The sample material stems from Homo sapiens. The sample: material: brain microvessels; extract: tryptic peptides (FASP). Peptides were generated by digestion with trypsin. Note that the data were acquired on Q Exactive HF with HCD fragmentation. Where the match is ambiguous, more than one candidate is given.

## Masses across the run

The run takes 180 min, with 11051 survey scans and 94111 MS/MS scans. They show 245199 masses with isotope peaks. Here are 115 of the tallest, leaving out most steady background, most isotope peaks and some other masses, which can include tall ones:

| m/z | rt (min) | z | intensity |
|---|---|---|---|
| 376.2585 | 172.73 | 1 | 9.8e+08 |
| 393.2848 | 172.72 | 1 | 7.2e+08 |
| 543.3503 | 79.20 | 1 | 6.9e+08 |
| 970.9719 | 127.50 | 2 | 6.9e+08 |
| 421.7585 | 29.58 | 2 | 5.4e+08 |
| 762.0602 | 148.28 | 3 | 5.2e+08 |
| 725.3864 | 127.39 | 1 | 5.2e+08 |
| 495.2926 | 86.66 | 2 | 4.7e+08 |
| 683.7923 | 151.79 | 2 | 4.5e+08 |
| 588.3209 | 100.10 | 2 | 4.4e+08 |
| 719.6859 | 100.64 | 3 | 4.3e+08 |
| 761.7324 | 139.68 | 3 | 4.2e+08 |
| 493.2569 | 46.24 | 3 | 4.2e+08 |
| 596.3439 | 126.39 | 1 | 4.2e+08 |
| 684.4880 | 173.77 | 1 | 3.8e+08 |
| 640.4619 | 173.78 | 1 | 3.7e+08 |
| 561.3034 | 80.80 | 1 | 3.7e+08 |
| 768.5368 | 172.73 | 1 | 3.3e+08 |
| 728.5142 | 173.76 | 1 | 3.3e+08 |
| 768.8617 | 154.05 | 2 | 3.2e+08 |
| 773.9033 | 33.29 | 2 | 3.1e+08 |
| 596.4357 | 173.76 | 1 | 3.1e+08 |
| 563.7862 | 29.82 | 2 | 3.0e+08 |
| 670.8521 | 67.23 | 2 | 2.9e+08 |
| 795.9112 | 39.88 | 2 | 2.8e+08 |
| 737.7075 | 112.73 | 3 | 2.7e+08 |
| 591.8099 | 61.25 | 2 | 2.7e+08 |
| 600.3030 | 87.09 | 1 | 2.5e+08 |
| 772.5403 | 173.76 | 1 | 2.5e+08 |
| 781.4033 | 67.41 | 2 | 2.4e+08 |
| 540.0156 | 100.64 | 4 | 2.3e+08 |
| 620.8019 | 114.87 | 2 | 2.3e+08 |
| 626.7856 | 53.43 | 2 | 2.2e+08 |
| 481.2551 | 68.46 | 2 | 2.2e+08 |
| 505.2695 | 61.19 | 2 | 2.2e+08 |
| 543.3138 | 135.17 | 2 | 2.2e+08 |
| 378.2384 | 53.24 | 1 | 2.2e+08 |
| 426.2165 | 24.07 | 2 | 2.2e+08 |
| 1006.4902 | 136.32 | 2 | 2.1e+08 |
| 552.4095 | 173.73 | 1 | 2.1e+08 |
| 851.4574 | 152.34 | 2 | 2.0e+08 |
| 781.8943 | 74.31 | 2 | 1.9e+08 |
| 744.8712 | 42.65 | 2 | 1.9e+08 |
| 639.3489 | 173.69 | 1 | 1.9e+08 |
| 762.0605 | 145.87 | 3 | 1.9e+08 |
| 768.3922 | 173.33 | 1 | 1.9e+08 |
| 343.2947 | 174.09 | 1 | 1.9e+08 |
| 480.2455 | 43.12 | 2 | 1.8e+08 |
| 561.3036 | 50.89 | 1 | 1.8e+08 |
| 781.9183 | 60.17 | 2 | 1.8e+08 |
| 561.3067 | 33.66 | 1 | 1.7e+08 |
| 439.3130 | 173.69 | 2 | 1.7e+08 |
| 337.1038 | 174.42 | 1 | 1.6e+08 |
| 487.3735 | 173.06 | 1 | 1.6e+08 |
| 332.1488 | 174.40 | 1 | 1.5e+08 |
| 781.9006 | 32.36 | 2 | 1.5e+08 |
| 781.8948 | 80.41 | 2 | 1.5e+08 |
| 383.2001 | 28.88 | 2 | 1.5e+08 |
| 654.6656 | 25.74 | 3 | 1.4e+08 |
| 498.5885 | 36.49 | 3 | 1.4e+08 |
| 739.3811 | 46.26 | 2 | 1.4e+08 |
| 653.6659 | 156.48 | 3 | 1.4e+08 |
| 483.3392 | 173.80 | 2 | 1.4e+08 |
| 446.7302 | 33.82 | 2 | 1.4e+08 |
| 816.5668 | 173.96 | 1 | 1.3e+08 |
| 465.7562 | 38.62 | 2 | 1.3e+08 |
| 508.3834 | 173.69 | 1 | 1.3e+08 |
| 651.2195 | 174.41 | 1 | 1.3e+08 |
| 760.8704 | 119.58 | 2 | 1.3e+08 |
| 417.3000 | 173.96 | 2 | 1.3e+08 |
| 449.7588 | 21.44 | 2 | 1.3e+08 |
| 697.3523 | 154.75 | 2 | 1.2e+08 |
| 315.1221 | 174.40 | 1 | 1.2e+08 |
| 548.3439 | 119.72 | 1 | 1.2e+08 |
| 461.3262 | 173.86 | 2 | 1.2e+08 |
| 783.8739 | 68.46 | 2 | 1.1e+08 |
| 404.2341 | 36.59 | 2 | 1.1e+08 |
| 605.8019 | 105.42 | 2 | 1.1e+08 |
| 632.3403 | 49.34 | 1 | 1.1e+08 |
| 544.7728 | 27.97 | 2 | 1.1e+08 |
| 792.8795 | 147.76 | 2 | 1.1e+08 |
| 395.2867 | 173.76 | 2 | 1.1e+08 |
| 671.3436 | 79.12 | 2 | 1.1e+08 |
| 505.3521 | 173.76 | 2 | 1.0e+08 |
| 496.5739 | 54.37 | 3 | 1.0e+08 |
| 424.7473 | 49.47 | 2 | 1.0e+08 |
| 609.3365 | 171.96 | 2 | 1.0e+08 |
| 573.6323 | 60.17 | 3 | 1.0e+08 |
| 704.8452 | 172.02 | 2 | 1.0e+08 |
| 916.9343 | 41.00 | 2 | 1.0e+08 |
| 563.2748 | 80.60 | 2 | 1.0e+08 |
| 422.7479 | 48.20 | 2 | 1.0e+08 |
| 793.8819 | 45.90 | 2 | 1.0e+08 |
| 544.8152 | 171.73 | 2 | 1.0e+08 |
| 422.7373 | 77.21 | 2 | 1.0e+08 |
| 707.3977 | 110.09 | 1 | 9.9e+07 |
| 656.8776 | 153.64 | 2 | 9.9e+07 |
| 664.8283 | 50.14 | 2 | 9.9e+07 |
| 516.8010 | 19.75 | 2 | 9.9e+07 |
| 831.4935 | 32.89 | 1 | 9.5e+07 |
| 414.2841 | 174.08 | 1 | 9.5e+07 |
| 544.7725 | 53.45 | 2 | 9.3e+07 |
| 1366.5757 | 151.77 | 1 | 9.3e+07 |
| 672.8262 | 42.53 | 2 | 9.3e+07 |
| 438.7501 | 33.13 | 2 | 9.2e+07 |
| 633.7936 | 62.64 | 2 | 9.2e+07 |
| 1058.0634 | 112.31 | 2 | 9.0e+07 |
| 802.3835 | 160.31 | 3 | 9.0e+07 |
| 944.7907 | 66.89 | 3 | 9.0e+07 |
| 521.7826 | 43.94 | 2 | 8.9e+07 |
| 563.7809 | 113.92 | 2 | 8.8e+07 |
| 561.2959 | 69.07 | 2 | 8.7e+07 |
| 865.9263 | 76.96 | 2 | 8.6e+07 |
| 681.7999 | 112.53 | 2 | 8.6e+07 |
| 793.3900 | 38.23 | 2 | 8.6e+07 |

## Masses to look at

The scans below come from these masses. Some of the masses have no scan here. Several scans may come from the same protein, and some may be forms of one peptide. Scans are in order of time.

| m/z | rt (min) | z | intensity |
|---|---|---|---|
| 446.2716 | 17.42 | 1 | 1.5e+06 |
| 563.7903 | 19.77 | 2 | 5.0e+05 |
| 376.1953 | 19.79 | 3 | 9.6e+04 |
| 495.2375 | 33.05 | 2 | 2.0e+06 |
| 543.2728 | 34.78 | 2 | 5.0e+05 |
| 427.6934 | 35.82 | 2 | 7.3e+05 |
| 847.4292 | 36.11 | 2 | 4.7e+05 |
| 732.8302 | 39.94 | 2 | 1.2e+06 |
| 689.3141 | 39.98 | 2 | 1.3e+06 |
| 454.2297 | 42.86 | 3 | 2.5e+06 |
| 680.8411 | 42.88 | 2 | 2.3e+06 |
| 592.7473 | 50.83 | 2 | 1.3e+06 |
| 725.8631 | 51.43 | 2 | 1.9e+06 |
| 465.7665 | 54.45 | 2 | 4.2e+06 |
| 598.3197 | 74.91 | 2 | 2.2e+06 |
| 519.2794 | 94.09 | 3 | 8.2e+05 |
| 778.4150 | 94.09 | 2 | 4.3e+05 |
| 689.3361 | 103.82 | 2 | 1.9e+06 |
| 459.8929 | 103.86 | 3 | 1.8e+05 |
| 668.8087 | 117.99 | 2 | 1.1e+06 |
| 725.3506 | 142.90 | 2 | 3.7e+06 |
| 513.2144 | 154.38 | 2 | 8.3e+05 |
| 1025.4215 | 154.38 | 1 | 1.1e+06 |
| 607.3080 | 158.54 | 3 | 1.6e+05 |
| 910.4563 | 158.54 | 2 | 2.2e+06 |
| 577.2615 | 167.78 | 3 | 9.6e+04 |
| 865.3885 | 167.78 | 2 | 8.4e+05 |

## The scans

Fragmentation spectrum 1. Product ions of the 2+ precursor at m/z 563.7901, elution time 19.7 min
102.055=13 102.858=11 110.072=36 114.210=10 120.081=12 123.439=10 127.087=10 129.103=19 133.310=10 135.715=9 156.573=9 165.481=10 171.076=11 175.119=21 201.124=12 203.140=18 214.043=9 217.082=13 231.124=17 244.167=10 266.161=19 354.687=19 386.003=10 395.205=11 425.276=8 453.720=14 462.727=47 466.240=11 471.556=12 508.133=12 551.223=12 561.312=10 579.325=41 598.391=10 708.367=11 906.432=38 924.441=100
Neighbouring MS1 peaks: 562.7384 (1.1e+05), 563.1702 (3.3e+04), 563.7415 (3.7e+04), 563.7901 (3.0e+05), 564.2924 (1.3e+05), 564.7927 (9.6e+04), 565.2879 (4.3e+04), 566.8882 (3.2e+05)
Ions assigned:
| m/z | ion |
|---|---|
| 203.14 | y2 +IA |
| 266.16 | b2 +KH |
| 395.21 | b3 +E |
| 466.24 | b4 +A |
| 579.33 | b5 +I |
| 708.37 | b6 +E |
| 354.69 | b6^2+ |
| 924.44 | b8 +TD |
| 462.73 | b8^2+ |
| 561.31 | b5-H2O |
| 906.43 | b8-H2O |
| 453.72 | b8-H2O^2+ |
| 217.08 | internal-TD |
| 102.06 | immonium E |
| 110.07 | immonium H |
Best match: KHEAIETDIA - 99%

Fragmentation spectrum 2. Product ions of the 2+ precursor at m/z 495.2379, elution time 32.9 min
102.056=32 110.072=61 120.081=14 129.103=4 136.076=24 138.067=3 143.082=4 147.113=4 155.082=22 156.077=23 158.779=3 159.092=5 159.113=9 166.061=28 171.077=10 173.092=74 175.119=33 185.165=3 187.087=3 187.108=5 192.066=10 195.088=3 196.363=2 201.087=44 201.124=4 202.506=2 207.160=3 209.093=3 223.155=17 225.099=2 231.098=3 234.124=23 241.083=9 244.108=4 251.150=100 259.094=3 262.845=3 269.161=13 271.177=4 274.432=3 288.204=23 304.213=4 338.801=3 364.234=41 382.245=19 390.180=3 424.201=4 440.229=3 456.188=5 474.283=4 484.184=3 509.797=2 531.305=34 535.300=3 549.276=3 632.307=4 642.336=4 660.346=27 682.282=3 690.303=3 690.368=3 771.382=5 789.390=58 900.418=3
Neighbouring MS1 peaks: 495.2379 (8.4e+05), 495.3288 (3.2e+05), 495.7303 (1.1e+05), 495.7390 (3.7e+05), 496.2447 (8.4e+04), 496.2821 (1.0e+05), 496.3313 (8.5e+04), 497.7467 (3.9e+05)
Ions assigned:
| m/z | ion |
|---|---|
| 175.12 | y1 +R |
| 288.20 | y2 +I |
| 474.28 | y3 +W |
| 531.31 | y4 +G |
| 660.35 | y5 +E |
| 789.39 | y6 +E |
| 201.09 | b2 +AE |
| 271.18 | y2-NH3 |
| 642.34 | y5-H2O |
| 771.38 | y6-H2O |
| 900.42 | y7-H2O |
| 173.09 | a2 |
| 102.06 | immonium E |
| 159.09 | immonium W |
Best match: AEEEGWIR - 99%

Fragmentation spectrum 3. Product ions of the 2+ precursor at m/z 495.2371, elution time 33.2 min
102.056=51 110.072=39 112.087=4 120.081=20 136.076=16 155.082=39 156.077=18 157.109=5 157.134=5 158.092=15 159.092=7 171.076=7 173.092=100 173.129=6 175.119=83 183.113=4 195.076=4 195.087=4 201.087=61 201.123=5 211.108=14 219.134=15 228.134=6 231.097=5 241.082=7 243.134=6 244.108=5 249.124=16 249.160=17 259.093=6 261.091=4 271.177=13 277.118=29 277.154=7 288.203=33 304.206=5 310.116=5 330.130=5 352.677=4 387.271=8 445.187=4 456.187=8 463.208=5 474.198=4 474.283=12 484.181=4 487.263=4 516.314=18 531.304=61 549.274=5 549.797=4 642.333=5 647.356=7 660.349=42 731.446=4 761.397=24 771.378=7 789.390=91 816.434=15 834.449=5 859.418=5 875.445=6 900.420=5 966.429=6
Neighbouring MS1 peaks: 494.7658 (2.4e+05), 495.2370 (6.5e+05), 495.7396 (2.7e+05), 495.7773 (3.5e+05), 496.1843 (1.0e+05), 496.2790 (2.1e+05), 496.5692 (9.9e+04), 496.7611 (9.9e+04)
Same precursor as scan 2 and at about the same time. The peaks in common include that scan's b2, y1, y2, y3, y4, y5 and y6.
Ions assigned:
| m/z | ion |
|---|---|
| 175.12 | y1 +R |
| 288.20 | y2 +I |
| 474.28 | y3 +W |
| 531.30 | y4 +G |
| 660.35 | y5 +E |
| 789.39 | y6 +E |
| 201.09 | b2 +AE |
| 330.13 | b3 +E |
| 157.11 | y1-H2O |
| 158.09 | y1-NH3 |
| 271.18 | y2-NH3 |
| 642.33 | y5-H2O |
| 771.38 | y6-H2O |
| 900.42 | y7-H2O |
| 173.09 | a2 |
| 231.10 | internal-EE-CO |
| 241.08 | internal-EE-H2O |
| 244.11 | internal-GW |
| 259.09 | internal-EE |
| 102.06 | immonium E |
| 112.09 | immonium R-NH3 |
| 159.09 | immonium W |
Best match: AEEEGWIR - 99%

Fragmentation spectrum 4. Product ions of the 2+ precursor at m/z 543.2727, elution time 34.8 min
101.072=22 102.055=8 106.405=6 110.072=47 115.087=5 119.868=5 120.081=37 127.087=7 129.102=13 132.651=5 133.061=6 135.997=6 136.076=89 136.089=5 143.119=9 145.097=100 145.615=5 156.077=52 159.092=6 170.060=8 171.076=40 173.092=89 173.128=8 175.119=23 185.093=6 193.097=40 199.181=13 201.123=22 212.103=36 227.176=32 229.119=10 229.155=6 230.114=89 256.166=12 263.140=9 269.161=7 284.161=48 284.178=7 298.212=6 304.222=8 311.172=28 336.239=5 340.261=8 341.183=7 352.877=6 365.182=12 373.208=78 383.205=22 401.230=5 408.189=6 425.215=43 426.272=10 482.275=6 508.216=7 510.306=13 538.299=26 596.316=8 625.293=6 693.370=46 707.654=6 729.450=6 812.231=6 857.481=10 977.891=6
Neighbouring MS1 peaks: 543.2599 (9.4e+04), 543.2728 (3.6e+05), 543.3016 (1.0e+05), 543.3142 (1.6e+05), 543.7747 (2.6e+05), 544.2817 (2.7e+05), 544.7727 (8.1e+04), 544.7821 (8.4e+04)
Ions assigned:
| m/z | ion |
|---|---|
| 156.08 | y1 +H |
| 269.16 | y2 +I |
| 383.21 | y3 +N |
| 482.28 | y4 +V |
| 596.32 | y5 +N |
| 693.37 | y6 +P |
| 173.09 | b2 +TA |
| 230.11 | b3 +G |
| 212.10 | b3-H2O |
| 145.10 | a2 |
| 311.17 | internal-PNV |
| 425.22 | internal-PNVN |
| 538.30 | internal-PNVNI |
| 110.07 | immonium H |
| 136.08 | immonium Y |
Best match: TAGYPNVNIH - 99%

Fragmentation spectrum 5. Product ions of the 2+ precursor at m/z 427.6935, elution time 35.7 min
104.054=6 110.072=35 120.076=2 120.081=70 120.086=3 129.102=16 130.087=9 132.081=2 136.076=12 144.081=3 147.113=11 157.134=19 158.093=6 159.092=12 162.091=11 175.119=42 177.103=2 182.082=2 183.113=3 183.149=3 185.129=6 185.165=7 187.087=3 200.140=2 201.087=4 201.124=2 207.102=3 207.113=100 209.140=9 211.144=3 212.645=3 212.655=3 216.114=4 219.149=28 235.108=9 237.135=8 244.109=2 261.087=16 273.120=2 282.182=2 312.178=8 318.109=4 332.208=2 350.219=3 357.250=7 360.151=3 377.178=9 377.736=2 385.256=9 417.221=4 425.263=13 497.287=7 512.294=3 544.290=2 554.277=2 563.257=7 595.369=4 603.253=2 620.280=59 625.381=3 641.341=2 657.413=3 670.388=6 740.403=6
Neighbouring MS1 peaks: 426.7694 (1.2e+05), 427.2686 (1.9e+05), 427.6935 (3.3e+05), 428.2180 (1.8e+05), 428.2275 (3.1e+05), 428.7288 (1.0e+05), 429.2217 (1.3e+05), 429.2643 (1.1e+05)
Ions assigned:
| m/z | ion |
|---|---|
| 175.12 | y1 +R |
| 377.18 | y3 +SD |
| 563.26 | y4 +W |
| 620.28 | y5 +G |
| 235.11 | b2 +SF |
| 158.09 | y1-NH3 |
| 273.12 | y2-NH3 |
| 360.15 | y3-NH3 |
| 603.25 | y5-NH3 |
| 207.11 | a2 |
| 216.11 | internal-GW-CO |
| 244.11 | internal-GW |
| 120.08 | immonium F |
| 159.09 | immonium W |
Best match: SFGWSDR - 90%

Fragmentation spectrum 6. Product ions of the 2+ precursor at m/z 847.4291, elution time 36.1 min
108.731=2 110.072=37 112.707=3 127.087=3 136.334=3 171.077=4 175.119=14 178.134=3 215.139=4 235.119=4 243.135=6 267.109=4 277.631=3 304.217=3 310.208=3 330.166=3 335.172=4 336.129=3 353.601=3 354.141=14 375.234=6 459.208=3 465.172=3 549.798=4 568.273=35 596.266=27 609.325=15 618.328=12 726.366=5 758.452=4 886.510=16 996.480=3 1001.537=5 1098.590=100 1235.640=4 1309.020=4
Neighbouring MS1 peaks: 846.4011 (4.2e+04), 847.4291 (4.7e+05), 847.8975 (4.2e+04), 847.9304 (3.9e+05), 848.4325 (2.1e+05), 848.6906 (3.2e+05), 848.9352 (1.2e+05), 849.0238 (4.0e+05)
Ions assigned:
| m/z | ion |
|---|---|
| 175.12 | y1 +R |
| 375.23 | y3 +LS |
| 758.45 | y7 |
| 886.51 | y8 +Q |
| 1001.54 | y9 +D |
| 1098.59 | y10 +P |
| 549.80 | y10^2+ |
| 1235.64 | y11 +H |
| 618.33 | y11^2+ |
| 726.37 | y13^2+ +SE |
| 243.14 | b2 +LE |
| 330.17 | b3 +S |
| 459.21 | b4 +E |
| 596.27 | b5 +H |
| 609.33 | y11-H2O^2+ |
| 215.14 | a2 |
| 568.27 | a5 |
| 235.12 | internal-HP |
| 267.11 | internal-EH |
| 336.13 | internal-SEH-H2O |
| 354.14 | internal-SEH |
| 110.07 | immonium H |
Best match: LESEHPDQAQAILSR - 99%

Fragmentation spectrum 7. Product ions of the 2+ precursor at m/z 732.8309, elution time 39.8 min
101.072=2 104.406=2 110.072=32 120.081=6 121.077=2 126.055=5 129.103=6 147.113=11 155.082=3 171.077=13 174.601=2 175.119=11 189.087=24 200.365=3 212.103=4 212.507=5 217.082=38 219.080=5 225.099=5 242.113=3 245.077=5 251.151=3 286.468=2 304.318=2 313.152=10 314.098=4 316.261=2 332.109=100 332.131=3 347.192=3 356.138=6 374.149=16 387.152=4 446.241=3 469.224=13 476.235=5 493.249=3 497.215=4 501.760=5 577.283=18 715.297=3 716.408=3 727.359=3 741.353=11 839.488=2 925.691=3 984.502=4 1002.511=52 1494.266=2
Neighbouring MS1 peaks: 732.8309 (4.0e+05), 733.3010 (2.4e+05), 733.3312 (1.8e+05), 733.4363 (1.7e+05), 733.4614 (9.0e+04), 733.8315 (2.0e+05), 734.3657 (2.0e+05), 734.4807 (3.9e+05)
Ions assigned:
| m/z | ion |
|---|---|
| 147.11 | y1 +K |
| 347.19 | y3 +AE |
| 476.24 | y4 +E |
| 577.28 | y5 +T |
| 1002.51 | y9 |
| 501.76 | y9^2+ |
| 217.08 | b2 +SE |
| 332.11 | b3 +D |
| 129.10 | y1-H2O |
| 984.50 | y9-H2O |
| 493.25 | y9-NH3^2+ |
| 314.10 | b3-H2O |
| 189.09 | a2 |
| 212.10 | internal-PN |
| 245.08 | internal-ED |
| 313.15 | internal-PNT |
Best match: SEDMPNTLTEAEK - 99%

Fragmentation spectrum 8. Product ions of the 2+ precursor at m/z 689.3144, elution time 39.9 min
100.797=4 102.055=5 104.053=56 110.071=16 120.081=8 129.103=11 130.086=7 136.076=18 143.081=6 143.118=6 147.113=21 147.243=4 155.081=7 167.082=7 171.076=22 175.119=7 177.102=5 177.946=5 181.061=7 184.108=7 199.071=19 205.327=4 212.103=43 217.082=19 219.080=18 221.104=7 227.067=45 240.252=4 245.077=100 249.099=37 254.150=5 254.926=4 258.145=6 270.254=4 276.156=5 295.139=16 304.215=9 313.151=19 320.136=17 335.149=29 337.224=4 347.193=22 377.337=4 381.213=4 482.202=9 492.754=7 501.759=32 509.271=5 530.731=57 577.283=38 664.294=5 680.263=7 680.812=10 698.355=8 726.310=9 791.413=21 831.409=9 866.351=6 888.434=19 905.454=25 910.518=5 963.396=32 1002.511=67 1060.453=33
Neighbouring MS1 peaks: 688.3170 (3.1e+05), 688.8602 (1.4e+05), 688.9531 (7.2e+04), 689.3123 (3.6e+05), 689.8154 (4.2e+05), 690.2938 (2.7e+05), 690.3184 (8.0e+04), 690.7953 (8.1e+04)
Relative to scan 7, the neutral mass is about 87.03 Da lighter. The peaks in common include that scan's y1, y3, y5, y9 and y9^2+. Shifted by that mass: scan 7's b3 to 245.08 (b2 here).
Ions assigned:
| m/z | ion |
|---|---|
| 147.11 | y1 +K |
| 276.16 | y2 +E |
| 347.19 | y3 +A |
| 577.28 | y5 +TE |
| 791.41 | y7 +TL |
| 905.45 | y8 +N |
| 1002.51 | y9 +P |
| 501.76 | y9^2+ |
| 245.08 | b2 +ED |
| 129.10 | y1-H2O |
| 130.09 | y1-NH3 |
| 258.15 | y2-H2O |
| 888.43 | y8-NH3 |
| 492.75 | y9-H2O^2+ |
| 227.07 | b2-H2O |
| 102.06 | a1 |
| 217.08 | a2 |
| 184.11 | internal-PN-CO |
| 212.10 | internal-PN |
| 295.14 | internal-PNT-H2O |
| 313.15 | internal-PNT |
| 104.05 | immonium M |
Best match: EDMPNTLTEAEK - 99%

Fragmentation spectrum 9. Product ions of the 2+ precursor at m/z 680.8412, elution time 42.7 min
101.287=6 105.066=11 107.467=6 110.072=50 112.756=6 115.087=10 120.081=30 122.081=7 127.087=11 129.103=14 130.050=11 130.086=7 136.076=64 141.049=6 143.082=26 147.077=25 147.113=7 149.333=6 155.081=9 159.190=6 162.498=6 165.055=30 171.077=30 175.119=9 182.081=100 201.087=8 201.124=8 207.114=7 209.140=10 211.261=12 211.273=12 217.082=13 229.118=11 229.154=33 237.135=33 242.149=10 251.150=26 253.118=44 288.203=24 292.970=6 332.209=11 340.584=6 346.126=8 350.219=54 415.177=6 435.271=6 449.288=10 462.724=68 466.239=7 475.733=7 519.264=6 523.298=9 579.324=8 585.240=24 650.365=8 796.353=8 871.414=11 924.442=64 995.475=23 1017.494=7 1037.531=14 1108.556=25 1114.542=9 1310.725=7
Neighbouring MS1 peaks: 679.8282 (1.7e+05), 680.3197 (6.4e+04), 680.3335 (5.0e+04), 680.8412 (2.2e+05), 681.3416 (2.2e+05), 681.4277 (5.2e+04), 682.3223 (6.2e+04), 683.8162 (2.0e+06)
Compared with scan 1, the neutral mass is about 234.10 Da heavier. Recurring here: scan 1's b4, b5, b8 and b8^2+.
Ions assigned:
| m/z | ion |
|---|---|
| 182.08 | y1 +Y |
| 253.12 | y2 +A |
| 466.24 | b4 |
| 579.32 | b5 +I |
| 924.44 | b8 +ETD |
| 462.72 | b8^2+ |
| 1037.53 | b9 +I |
| 519.26 | b9^2+ |
| 1108.56 | b10 +A |
| 346.13 | internal-ETD |
| 110.07 | immonium H |
| 136.08 | immonium Y |
Best match: KHEAIETDIAAY - 99%

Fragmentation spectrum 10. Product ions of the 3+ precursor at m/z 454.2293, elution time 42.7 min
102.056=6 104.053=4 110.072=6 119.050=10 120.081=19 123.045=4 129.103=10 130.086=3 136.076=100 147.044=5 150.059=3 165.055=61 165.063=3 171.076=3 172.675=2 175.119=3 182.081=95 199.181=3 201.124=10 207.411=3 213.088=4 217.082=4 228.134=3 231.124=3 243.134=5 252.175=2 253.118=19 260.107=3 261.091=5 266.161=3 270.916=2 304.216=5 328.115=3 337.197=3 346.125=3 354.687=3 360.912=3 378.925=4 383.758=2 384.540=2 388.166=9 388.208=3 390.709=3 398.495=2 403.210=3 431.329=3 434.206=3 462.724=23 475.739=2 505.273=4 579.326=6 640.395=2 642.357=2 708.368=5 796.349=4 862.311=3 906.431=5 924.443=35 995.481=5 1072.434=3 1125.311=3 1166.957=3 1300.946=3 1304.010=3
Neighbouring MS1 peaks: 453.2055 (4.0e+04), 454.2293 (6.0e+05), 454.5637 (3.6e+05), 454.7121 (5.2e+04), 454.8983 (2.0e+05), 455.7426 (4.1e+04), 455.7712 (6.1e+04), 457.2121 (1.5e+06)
The same neutral mass as scan 9, at another charge and at about the same time. Recurring here: that scan's b5, b8, b8^2+, y1 and y2.
Ions assigned:
| m/z | ion |
|---|---|
| 182.08 | y1 +Y |
| 253.12 | y2 +A |
| 266.16 | b2 +KH |
| 579.33 | b5 +EAI |
| 708.37 | b6 +E |
| 354.69 | b6^2+ |
| 924.44 | b8 +TD |
| 462.72 | b8^2+ |
| 906.43 | b8-H2O |
| 217.08 | internal-TD |
| 243.13 | internal-IE |
| 328.12 | internal-ETD-H2O |
| 346.13 | internal-ETD |
| 102.06 | immonium E |
| 110.07 | immonium H |
| 136.08 | immonium Y |
Best match: KHEAIETDIAAY - 99%

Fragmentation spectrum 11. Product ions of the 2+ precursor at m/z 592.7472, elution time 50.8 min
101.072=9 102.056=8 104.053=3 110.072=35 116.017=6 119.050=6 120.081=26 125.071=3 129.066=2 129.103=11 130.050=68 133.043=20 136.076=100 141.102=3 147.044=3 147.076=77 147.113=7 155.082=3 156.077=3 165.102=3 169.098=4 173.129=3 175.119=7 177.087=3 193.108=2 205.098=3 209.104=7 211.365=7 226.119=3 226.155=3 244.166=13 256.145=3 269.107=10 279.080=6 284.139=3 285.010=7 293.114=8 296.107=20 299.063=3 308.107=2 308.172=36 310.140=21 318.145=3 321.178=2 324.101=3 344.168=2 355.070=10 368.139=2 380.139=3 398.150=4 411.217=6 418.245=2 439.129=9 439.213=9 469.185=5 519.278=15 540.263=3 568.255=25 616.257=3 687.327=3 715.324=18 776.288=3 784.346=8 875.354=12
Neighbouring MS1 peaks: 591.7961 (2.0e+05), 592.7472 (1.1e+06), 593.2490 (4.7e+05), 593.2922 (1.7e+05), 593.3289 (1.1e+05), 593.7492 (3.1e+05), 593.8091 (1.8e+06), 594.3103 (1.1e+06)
Ions assigned:
| m/z | ion |
|---|---|
| 147.08 | y1 +Q |
| 310.14 | y2 +Y |
| 308.17 | b3 +VAH |
| 439.21 | b4 +M |
| 568.26 | b5 +E |
| 715.32 | b6 +F |
| 875.35 | b7 +C[Carbamidomethyl] |
| 129.07 | y1-H2O |
| 130.05 | y1-NH3 |
| 293.11 | y2-NH3 |
| 411.22 | a4 |
| 540.26 | a5 |
| 687.33 | a6 |
| 209.10 | internal-AH |
| 269.11 | internal-HM |
| 296.11 | internal-C[Carbamidomethyl]Y-CO |
| 308.11 | internal-FC[Carbamidomethyl] |
| 324.10 | internal-C[Carbamidomethyl]Y |
| 380.14 | internal-HME-H2O |
| 398.15 | internal-HME |
| 469.19 | internal-AHME |
| 101.07 | immonium Q |
| 102.06 | immonium E |
| 104.05 | immonium M |
| 110.07 | immonium H |
| 120.08 | immonium F |
| 133.04 | immonium C(cam) |
| 136.08 | immonium Y |
Best match: VAHMEFC[Carbamidomethyl]YQ - 99%

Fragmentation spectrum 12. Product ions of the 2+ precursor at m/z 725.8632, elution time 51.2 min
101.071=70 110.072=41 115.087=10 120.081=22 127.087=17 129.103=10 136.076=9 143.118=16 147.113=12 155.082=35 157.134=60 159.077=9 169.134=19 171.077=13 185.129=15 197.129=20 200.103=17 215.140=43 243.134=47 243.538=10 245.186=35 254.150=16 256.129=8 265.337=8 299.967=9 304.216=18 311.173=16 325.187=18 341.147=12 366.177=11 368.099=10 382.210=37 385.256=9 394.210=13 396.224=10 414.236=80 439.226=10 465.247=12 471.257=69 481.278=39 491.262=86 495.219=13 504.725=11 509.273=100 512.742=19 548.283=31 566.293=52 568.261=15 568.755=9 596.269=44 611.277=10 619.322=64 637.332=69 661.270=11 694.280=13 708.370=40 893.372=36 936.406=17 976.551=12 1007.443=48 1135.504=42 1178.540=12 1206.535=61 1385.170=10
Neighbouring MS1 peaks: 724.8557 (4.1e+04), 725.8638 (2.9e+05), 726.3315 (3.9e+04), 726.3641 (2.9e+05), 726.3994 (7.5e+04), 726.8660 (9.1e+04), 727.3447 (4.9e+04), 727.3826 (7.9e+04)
Ions assigned:
| m/z | ion |
|---|---|
| 245.19 | y2 +IL |
| 243.13 | b2 +LE |
| 596.27 | b5 +SEH |
| 936.41 | b8 +PDQ |
| 1007.44 | b9 +A |
| 1135.50 | b10 +Q |
| 568.26 | b10^2+ |
| 1206.54 | b11 +A |
| 495.22 | b9-H2O^2+ |
| 215.14 | a2 |
| 1178.54 | a11 |
| 341.15 | internal-PDQ |
| 611.28 | internal-PDQAQA |
| 101.07 | immonium Q |
| 110.07 | immonium H |
Best match: LESEHPDQAQAIL - 99%

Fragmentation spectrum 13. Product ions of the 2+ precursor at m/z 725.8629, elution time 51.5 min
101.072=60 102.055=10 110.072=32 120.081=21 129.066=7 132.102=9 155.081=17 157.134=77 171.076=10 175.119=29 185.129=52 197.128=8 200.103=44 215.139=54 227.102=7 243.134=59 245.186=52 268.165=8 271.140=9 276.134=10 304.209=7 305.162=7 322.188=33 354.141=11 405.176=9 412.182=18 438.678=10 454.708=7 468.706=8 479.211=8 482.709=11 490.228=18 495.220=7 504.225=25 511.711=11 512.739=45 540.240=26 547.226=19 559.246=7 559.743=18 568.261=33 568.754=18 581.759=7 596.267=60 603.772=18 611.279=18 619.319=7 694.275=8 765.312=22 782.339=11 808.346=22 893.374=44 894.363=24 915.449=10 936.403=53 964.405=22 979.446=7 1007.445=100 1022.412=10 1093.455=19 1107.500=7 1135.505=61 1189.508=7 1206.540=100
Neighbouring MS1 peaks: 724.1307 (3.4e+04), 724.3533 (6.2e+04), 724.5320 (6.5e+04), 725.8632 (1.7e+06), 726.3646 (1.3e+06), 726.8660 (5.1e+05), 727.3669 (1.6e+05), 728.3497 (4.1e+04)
The same precursor as scan 12 and at about the same time. Shared peaks include scan 12's b2, b5, b8, b9, b10, b11 and y2.
Ions assigned:
| m/z | ion |
|---|---|
| 132.10 | y1 +L |
| 245.19 | y2 +I |
| 243.13 | b2 +LE |
| 596.27 | b5 +SEH |
| 808.35 | b7 +PD |
| 936.40 | b8 +Q |
| 468.71 | b8^2+ |
| 1007.45 | b9 +A |
| 504.23 | b9^2+ |
| 1135.51 | b10 +Q |
| 1206.54 | b11 +A |
| 603.77 | b11^2+ |
| 495.22 | b9-H2O^2+ |
| 559.25 | b10-H2O^2+ |
| 559.74 | b10-NH3^2+ |
| 1189.51 | b11-NH3 |
| 215.14 | a2 |
| 979.45 | a9 |
| 1107.50 | a10 |
| 157.13 | internal-AI-CO |
| 185.13 | internal-AI |
| 200.10 | internal-QA |
| 271.14 | internal-AQA |
| 354.14 | internal-SEH |
| 412.18 | internal-PDQA |
| 540.24 | internal-PDQAQ |
| 611.28 | internal-PDQAQA |
| 101.07 | immonium Q |
| 102.06 | immonium E |
| 110.07 | immonium H |
Best match: LESEHPDQAQAIL - 99%

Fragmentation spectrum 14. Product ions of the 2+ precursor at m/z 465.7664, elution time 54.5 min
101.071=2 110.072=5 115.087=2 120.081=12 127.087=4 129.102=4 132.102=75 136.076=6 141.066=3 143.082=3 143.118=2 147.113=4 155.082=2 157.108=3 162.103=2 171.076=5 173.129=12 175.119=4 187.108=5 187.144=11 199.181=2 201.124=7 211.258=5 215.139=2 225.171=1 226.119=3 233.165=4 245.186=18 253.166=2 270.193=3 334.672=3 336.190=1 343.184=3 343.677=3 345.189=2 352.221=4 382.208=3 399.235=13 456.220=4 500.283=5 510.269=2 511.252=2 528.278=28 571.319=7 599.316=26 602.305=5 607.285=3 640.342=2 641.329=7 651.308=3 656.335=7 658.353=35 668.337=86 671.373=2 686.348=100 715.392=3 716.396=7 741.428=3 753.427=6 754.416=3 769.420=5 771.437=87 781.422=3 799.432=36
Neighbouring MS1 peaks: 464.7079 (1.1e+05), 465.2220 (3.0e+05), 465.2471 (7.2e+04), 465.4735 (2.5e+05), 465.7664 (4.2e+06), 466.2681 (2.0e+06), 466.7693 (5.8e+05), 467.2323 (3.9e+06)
Ions assigned:
| m/z | ion |
|---|---|
| 132.10 | y1 +L |
| 245.19 | y2 +L |
| 270.19 | b2 +RL |
| 399.24 | b3 +E |
| 528.28 | b4 +E |
| 599.32 | b5 +A |
| 686.35 | b6 +S |
| 343.68 | b6^2+ |
| 799.43 | b7 +L |
| 253.17 | b2-NH3 |
| 382.21 | b3-NH3 |
| 510.27 | b4-H2O |
| 511.25 | b4-NH3 |
| 668.34 | b6-H2O |
| 334.67 | b6-H2O^2+ |
| 781.42 | b7-H2O |
| 500.28 | a4 |
| 571.32 | a5 |
| 658.35 | a6 |
| 771.44 | a7 |
| 173.13 | internal-SL-CO |
| 201.12 | internal-SL |
Best match: RLEEASLL - 99%

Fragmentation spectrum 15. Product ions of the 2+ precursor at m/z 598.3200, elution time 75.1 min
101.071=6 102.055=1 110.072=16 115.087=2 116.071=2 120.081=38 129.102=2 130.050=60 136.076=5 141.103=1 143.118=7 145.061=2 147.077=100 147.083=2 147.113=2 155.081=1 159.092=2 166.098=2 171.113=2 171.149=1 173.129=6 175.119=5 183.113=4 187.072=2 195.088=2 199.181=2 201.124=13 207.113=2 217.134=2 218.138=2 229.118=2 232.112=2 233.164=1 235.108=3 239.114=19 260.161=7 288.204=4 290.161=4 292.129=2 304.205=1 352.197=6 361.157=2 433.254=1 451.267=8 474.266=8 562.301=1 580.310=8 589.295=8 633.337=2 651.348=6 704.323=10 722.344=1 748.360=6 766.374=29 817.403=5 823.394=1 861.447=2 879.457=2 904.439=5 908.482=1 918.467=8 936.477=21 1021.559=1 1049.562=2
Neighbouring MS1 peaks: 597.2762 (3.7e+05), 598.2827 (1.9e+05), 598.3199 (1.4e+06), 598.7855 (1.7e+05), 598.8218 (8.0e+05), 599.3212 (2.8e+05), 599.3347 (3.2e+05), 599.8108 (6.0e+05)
Ions assigned:
| m/z | ion |
|---|---|
| 147.08 | y1 +Q |
| 260.16 | y2 +I |
| 239.11 | b2 +HT |
| 352.20 | b3 +L |
| 451.27 | b4 +V |
| 580.31 | b5 +E |
| 651.35 | b6 +A |
| 766.37 | b7 +D |
| 879.46 | b8 +I |
| 936.48 | b9 +G |
| 1049.56 | b10 +I |
| 130.05 | y1-NH3 |
| 433.25 | b4-H2O |
| 562.30 | b5-H2O |
| 633.34 | b6-H2O |
| 748.36 | b7-H2O |
| 861.45 | b8-H2O |
| 918.47 | b9-H2O |
| 908.48 | a9 |
| 143.12 | internal-IG-CO |
| 171.11 | internal-IG |
| 187.07 | internal-AD |
| 201.12 | internal-VE-CO |
| 229.12 | internal-VE |
| 101.07 | immonium Q |
| 102.06 | immonium E |
| 110.07 | immonium H |
Best match: HTLVEADIGIQ - 99%

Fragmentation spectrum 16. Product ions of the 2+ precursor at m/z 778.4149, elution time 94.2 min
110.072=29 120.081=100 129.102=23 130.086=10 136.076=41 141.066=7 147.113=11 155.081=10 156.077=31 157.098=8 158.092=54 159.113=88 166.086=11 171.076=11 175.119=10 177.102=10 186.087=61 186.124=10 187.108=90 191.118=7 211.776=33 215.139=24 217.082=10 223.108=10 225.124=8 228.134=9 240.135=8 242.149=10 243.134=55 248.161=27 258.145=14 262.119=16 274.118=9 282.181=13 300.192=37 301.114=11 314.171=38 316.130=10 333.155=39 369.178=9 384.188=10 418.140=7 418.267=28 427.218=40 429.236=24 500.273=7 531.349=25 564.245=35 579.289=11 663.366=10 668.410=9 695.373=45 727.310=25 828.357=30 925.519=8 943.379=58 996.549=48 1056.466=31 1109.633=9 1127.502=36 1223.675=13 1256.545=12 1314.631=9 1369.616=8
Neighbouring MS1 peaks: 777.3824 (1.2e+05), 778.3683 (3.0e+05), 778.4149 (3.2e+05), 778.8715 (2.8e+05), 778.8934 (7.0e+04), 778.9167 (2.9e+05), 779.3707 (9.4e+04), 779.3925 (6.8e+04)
Ions assigned:
| m/z | ion |
|---|---|
| 147.11 | y1 +K |
| 248.16 | y2 +T |
| 418.27 | y4 +GL |
| 531.35 | y5 +L |
| 668.41 | y6 +H |
| 925.52 | y8 +EQ |
| 996.55 | y9 +A |
| 1109.63 | y10 +L |
| 1223.68 | y11 +N |
| 186.09 | b2 +NA |
| 333.16 | b3 +F |
| 129.10 | y1-H2O |
| 130.09 | y1-NH3 |
| 316.13 | b3-NH3 |
| 158.09 | a2 |
| 314.17 | internal-LAE |
| 110.07 | immonium H |
| 120.08 | immonium F |
Best match: NAFNLAEQHLGLTK - 99%

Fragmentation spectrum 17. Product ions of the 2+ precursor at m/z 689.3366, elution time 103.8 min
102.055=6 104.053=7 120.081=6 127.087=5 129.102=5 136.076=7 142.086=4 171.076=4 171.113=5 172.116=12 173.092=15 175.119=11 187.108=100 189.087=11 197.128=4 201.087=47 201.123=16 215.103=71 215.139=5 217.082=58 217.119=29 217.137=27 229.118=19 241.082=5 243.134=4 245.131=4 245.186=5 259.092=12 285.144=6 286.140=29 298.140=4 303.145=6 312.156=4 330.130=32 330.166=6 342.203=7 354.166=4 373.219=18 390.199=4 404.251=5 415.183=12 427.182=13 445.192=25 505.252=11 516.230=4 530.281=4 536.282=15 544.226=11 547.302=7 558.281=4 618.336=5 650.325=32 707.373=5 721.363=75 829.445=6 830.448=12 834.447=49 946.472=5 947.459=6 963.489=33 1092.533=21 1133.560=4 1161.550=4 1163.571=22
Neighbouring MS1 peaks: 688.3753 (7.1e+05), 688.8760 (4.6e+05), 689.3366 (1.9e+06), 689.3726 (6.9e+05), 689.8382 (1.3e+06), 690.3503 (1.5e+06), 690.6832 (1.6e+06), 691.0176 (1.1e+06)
Ions assigned:
| m/z | ion |
|---|---|
| 217.12 | y2 +PT |
| 373.22 | y3 +R |
| 536.28 | y4 +Y |
| 650.33 | y5 +N |
| 721.36 | y6 +A |
| 834.45 | y7 +I |
| 963.49 | y8 +E |
| 1092.53 | y9 +E |
| 1163.57 | y10 +A |
| 215.10 | b2 +DV |
| 286.14 | b3 +A |
| 415.18 | b4 +E |
| 544.23 | b5 +E |
| 1161.55 | b10 |
| 102.06 | y1-H2O |
| 946.47 | y8-NH3 |
| 187.11 | a2 |
| 516.23 | a5 |
| 1133.56 | a10 |
| 171.11 | internal-VA |
| 173.09 | internal-AE-CO |
| 201.09 | internal-AE |
| 215.14 | internal-EI-CO |
| 241.08 | internal-EE-H2O |
| 243.13 | internal-EI |
| 259.09 | internal-EE |
| 330.13 | internal-AEE |
| 505.25 | internal-ANYR |
| 136.08 | immonium Y |
Best match: DVAEEIANYRPT - 99%

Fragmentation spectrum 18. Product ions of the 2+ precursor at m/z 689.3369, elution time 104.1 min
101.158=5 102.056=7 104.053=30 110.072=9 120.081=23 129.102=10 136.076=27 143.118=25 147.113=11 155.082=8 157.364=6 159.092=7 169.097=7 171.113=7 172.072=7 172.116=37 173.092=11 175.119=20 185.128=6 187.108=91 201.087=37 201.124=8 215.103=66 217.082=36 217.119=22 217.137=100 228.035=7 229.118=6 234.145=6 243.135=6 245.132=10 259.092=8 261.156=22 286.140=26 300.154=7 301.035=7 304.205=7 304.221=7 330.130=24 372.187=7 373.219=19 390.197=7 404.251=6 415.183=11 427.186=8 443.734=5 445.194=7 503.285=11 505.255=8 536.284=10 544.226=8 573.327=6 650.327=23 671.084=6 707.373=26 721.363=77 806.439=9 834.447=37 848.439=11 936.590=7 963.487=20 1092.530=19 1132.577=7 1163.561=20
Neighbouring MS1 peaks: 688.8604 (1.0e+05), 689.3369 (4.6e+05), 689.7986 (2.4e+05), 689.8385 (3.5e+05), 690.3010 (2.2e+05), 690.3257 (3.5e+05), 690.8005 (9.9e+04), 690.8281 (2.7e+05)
The same precursor as scan 17 and at about the same time. Shared peaks include that scan's y3, y4, y5, y6, y7, y8, y9 and y10.
Ions assigned:
| m/z | ion |
|---|---|
| 217.12 | y2 +PT |
| 373.22 | y3 +R |
| 536.28 | y4 +Y |
| 650.33 | y5 +N |
| 721.36 | y6 +A |
| 834.45 | y7 +I |
| 963.49 | y8 +E |
| 1092.53 | y9 +E |
| 1163.56 | y10 +A |
| 215.10 | b2 +DV |
| 286.14 | b3 +A |
| 415.18 | b4 +E |
| 544.23 | b5 +E |
| 102.06 | y1-H2O |
| 187.11 | a2 |
| 143.12 | internal-VA-CO |
| 171.11 | internal-VA |
| 173.09 | internal-AE-CO |
| 185.13 | internal-IA |
| 201.09 | internal-AE |
| 243.14 | internal-EI |
| 259.09 | internal-EE |
| 300.15 | internal-VAE |
| 330.13 | internal-AEE |
| 505.26 | internal-ANYR |
| 136.08 | immonium Y |
Best match: DVAEEIANYRPT - 99%

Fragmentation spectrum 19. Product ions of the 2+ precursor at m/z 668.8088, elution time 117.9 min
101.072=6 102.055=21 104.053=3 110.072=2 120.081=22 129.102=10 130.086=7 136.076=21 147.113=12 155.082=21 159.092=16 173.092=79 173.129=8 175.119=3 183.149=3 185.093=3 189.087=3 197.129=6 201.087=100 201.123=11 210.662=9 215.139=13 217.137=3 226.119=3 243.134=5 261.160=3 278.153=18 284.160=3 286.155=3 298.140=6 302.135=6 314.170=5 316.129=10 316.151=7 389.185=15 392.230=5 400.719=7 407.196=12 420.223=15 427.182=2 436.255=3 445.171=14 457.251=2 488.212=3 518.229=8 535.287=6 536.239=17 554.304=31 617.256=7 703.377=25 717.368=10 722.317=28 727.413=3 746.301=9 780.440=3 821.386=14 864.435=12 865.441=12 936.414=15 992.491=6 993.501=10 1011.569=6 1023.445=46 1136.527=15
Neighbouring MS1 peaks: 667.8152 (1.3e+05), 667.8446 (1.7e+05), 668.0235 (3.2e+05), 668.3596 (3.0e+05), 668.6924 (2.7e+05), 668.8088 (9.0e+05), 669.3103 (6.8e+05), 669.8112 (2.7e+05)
Ions assigned:
| m/z | ion |
|---|---|
| 147.11 | y1 +K |
| 278.15 | y2 +M |
| 407.20 | y3 +E |
| 536.24 | y4 +E |
| 722.32 | y5 +W |
| 821.39 | y6 +V |
| 936.41 | y7 +D |
| 1023.45 | y8 +S |
| 1136.53 | y9 +I |
| 201.09 | b2 +AE |
| 314.17 | b3 +I |
| 129.10 | y1-H2O |
| 130.09 | y1-NH3 |
| 389.19 | y3-H2O |
| 518.23 | y4-H2O |
| 173.09 | a2 |
| 173.13 | internal-IS-CO |
| 201.12 | internal-IS |
| 215.14 | internal-EI-CO |
| 243.13 | internal-EI |
| 286.16 | internal-VW |
| 298.14 | internal-ISD-H2O |
| 302.14 | internal-SDV |
| 316.13 | internal-WE |
| 316.15 | internal-ISD |
| 445.17 | internal-WEE |
| 488.21 | internal-SDVW |
| 102.06 | immonium E |
| 104.05 | immonium M |
| 159.09 | immonium W |
Best match: AEISDVWEEMK - 99%

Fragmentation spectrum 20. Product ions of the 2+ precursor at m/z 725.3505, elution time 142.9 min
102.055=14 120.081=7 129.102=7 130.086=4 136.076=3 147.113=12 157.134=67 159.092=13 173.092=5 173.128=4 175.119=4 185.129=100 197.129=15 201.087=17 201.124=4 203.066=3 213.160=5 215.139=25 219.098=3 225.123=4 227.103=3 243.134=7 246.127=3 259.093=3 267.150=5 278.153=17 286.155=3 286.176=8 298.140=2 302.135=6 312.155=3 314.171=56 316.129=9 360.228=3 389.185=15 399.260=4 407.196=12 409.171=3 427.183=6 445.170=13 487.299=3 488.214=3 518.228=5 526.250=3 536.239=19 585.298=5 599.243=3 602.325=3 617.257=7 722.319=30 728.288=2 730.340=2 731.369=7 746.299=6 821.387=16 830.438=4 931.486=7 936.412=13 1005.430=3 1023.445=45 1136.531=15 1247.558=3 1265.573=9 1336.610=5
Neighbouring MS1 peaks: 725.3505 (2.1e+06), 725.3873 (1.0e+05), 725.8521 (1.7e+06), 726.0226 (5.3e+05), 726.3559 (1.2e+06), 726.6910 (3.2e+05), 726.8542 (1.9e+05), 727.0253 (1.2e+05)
Compared with scan 19, the neutral mass is about 113.08 Da heavier. Recurring here: that scan's y2, y3, y4, y5, y6, y7, y8 and y9. Moved by the same mass: scan 19's b2 to 314.17 (b3 here).
Ions assigned:
| m/z | ion |
|---|---|
| 147.11 | y1 +K |
| 278.15 | y2 +M |
| 407.20 | y3 +E |
| 536.24 | y4 +E |
| 722.32 | y5 +W |
| 821.39 | y6 +V |
| 936.41 | y7 +D |
| 1023.45 | y8 +S |
| 1136.53 | y9 +I |
| 1265.57 | y10 +E |
| 1336.61 | y11 +A |
| 185.13 | b2 +LA |
| 314.17 | b3 +E |
| 129.10 | y1-H2O |
| 130.09 | y1-NH3 |
| 389.19 | y3-H2O |
| 518.23 | y4-H2O |
| 1005.43 | y8-H2O |
| 1247.56 | y10-H2O |
| 157.13 | a2 |
| 286.18 | a3 |
| 173.09 | internal-AE-CO |
| 173.13 | internal-IS-CO |
| 201.09 | internal-AE |
| 201.12 | internal-IS |
| 203.07 | internal-SD |
| 215.14 | internal-EI-CO |
| 225.12 | internal-EI-H2O |
| 243.13 | internal-EI |
| 259.09 | internal-EE |
| 286.16 | internal-VW |
| 302.14 | internal-SDV |
| 316.13 | internal-WE |
| 445.17 | internal-WEE |
| 488.21 | internal-SDVW |
| 102.06 | immonium E |
| 159.09 | immonium W |
Best match: LAEISDVWEEMK - 99%
Further peaks fit a co-eluting peptide: WNTDNTLGTEITVEDQLAR, 3+, precursor 726.02. Ions: y1 175.12, y4 487.30, y5 602.33, y6 731.37, y7 830.44, y8 931.49

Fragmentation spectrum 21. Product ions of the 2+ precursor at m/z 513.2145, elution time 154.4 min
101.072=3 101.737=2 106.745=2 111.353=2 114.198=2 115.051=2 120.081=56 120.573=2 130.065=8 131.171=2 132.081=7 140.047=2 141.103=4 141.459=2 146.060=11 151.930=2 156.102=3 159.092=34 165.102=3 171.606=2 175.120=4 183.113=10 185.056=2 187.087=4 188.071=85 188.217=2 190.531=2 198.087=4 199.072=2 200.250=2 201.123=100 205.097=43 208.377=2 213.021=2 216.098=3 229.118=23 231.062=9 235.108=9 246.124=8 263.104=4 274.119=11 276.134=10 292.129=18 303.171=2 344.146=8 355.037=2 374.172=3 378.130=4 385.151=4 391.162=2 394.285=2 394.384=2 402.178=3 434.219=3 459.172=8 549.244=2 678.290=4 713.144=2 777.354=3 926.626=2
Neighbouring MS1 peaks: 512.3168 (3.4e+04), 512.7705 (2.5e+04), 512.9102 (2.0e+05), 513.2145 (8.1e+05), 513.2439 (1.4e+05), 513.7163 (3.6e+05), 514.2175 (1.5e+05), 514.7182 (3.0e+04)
Ions assigned:
| m/z | ion |
|---|---|
| 205.10 | y1 +W |
| 292.13 | y2 +S |
| 229.12 | b2 +DL |
| 344.15 | b3 +D |
| 459.17 | b4 +D |
| 187.09 | y1-H2O |
| 274.12 | y2-H2O |
| 402.18 | y3-H2O |
| 549.24 | y4-H2O |
| 201.12 | a2 |
| 198.09 | internal-QS-H2O |
| 216.10 | internal-QS |
| 231.06 | internal-DD |
| 235.11 | internal-DF-CO |
| 263.10 | internal-DF |
| 276.13 | internal-FQ |
| 378.13 | internal-DDF |
| 391.16 | internal-DFQ |
| 101.07 | immonium Q |
| 120.08 | immonium F |
| 159.09 | immonium W |
Best match: DLDDFQSW - 98%

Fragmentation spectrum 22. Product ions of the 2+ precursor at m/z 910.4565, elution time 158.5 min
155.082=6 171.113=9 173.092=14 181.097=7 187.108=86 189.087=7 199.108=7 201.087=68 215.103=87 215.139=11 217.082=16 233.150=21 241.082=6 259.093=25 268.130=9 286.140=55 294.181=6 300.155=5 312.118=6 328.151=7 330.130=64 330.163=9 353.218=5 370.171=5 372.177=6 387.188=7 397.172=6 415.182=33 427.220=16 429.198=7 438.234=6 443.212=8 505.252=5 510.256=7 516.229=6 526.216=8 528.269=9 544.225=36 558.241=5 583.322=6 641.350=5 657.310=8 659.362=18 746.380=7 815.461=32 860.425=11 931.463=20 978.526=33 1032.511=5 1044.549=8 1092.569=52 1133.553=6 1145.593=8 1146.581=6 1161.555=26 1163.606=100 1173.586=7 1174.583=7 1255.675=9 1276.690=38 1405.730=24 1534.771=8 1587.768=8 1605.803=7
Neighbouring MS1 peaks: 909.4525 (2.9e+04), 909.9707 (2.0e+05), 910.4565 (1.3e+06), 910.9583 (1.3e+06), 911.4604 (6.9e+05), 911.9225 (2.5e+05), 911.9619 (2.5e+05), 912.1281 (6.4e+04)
Compared with scan 18, this peptide measures about 442.24 Da heavier. Recurring here: that scan's b2, b3, b4 and b5. Shifted by that mass: that scan's y2 to 659.36 (y6 here), y3 to 815.46 (y7 here), y4 to 978.53 (y8 here), y5 to 1092.57 (y9 here), y6 to 1163.61 (y10 here).
Ions assigned:
| m/z | ion |
|---|---|
| 233.15 | y2 +TL |
| 659.36 | y6 |
| 815.46 | y7 +R |
| 978.53 | y8 +Y |
| 1092.57 | y9 +N |
| 1163.61 | y10 +A |
| 1276.69 | y11 +I |
| 1405.73 | y12 +E |
| 1534.77 | y13 +E |
| 1605.80 | y14 +A |
| 215.10 | b2 +DV |
| 286.14 | b3 +A |
| 415.18 | b4 +E |
| 544.23 | b5 +E |
| 657.31 | b6 +I |
| 1161.56 | b10 |
| 1587.77 | b14 |
| 215.14 | y2-H2O |
| 330.16 | y3-H2O |
| 641.35 | y6-H2O |
| 1145.59 | y10-H2O |
| 1146.58 | y10-NH3 |
| 268.13 | b3-H2O |
| 397.17 | b4-H2O |
| 526.22 | b5-H2O |
| 187.11 | a2 |
| 387.19 | a4 |
| 516.23 | a5 |
| 1133.55 | a10 |
| 171.11 | internal-VA |
| 173.09 | internal-AE-CO |
| 181.10 | internal-PT-H2O |
| 189.09 | internal-DT-CO |
| 199.11 | internal-PT |
| 201.09 | internal-AE |
| 217.08 | internal-DT |
| 241.08 | internal-EE-H2O |
| 259.09 | internal-EE |
| 300.16 | internal-VAE |
| 312.12 | internal-AEE-H2O |
| 330.13 | internal-AEE |
| 372.18 | internal-EEI |
| 427.22 | internal-PTLD |
| 429.20 | internal-VAEE |
| 443.21 | internal-AEEI |
| 505.25 | internal-ANYR |
| 528.27 | internal-PTLDT |
Best match: DVAEEIANYRPTLDTL - 99%

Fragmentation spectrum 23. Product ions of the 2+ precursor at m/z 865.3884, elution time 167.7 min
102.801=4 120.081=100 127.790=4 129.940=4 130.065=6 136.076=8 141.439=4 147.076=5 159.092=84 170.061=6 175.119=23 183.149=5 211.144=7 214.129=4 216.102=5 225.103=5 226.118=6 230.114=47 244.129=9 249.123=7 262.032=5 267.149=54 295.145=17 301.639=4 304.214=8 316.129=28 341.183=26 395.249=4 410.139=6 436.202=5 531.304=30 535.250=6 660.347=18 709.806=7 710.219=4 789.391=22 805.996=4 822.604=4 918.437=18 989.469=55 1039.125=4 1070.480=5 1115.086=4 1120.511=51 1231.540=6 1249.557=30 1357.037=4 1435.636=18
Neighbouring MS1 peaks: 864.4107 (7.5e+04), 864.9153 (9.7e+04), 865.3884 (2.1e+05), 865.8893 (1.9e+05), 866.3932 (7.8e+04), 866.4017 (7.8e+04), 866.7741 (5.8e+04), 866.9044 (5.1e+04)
Against scan 2, the neutral mass is about 740.30 Da heavier. The peaks in common include scan 2's y1, y4, y5 and y6.
Ions assigned:
| m/z | ion |
|---|---|
| 175.12 | y1 +R |
| 531.30 | y4 +GWI |
| 660.35 | y5 +E |
| 789.39 | y6 +E |
| 918.44 | y7 +E |
| 989.47 | y8 +A |
| 1120.51 | y9 +M |
| 1249.56 | y10 +E |
| 1435.64 | y11 +W |
| 295.15 | b2 +FF |
| 1231.54 | y10-H2O |
| 709.81 | y11-NH3^2+ |
| 267.15 | a2 |
| 316.13 | internal-WE |
| 120.08 | immonium F |
| 159.09 | immonium W |
Best match: FFWEMAEEEGWIR - 99%

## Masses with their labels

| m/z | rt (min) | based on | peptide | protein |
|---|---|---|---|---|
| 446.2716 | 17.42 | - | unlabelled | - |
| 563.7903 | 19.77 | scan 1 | KHEAIETDIA | SPTBN1 |
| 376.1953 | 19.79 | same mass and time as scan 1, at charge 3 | KHEAIETDIA | SPTBN1 |
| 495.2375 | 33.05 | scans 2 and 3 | AEEEGWIR | SPTBN1 (or a close relative) |
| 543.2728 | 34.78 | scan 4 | TAGYPNVNIH | SPTBN1 |
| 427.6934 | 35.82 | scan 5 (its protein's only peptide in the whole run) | SFGWSDR | FAM98A (or a close relative) (rests on one peptide) |
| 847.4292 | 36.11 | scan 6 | LESEHPDQAQAILSR | SPTBN1 |
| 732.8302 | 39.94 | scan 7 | SEDMPNTLTEAEK | SPTBN1 |
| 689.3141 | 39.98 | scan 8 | EDMPNTLTEAEK | SPTBN1 |
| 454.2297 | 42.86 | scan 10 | KHEAIETDIAAY | SPTBN1 |
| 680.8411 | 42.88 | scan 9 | KHEAIETDIAAY | SPTBN1 |
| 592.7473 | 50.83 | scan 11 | VAHMEFC[Carbamidomethyl]YQ | SPTBN1 |
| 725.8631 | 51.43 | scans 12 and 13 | LESEHPDQAQAIL | SPTBN1 |
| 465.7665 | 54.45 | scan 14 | RLEEASLL | SPTBN1 |
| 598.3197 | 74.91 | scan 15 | HTLVEADIGIQ | SPTBN1 |
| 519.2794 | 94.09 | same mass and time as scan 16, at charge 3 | NAFNLAEQHLGLTK | SPTBN1 |
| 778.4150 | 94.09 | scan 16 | NAFNLAEQHLGLTK | SPTBN1 |
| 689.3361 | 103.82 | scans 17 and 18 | DVAEEIANYRPT | SPTBN1 |
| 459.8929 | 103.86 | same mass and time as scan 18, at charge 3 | DVAEEIANYRPT | SPTBN1 |
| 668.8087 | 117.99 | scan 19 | AEISDVWEEMK | SPTBN1 |
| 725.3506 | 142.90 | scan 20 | LAEISDVWEEMK | SPTBN1 |
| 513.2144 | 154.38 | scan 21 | DLDDFQSW | SPTBN1 |
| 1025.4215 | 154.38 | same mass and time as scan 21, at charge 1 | DLDDFQSW | SPTBN1 |
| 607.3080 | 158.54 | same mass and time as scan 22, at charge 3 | DVAEEIANYRPTLDTL | SPTBN1 |
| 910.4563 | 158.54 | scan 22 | DVAEEIANYRPTLDTL | SPTBN1 |
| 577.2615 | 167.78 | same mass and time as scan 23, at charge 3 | FFWEMAEEEGWIR | SPTBN1 |
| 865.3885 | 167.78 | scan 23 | FFWEMAEEEGWIR | SPTBN1 |

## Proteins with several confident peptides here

- Scans 1, 2, 3, 4, 6, 7, 8, 9, 10, 11, 12, 13, 14, 15, 16, 17, 18, 19, 20, 21, 22 and 23: 18 peptides of Spectrin beta chain, non-erythrocytic 1 (SPTBN1, Q01082). These scans cover residues 187-196, 236-249, 463-474, 570-580, 613-621, 643-655, 739-746, 788-803, 1022-1048, 1070-1077 and 1087-1099 of its 2364 residues. 1 of the peptides could also come from a close relative.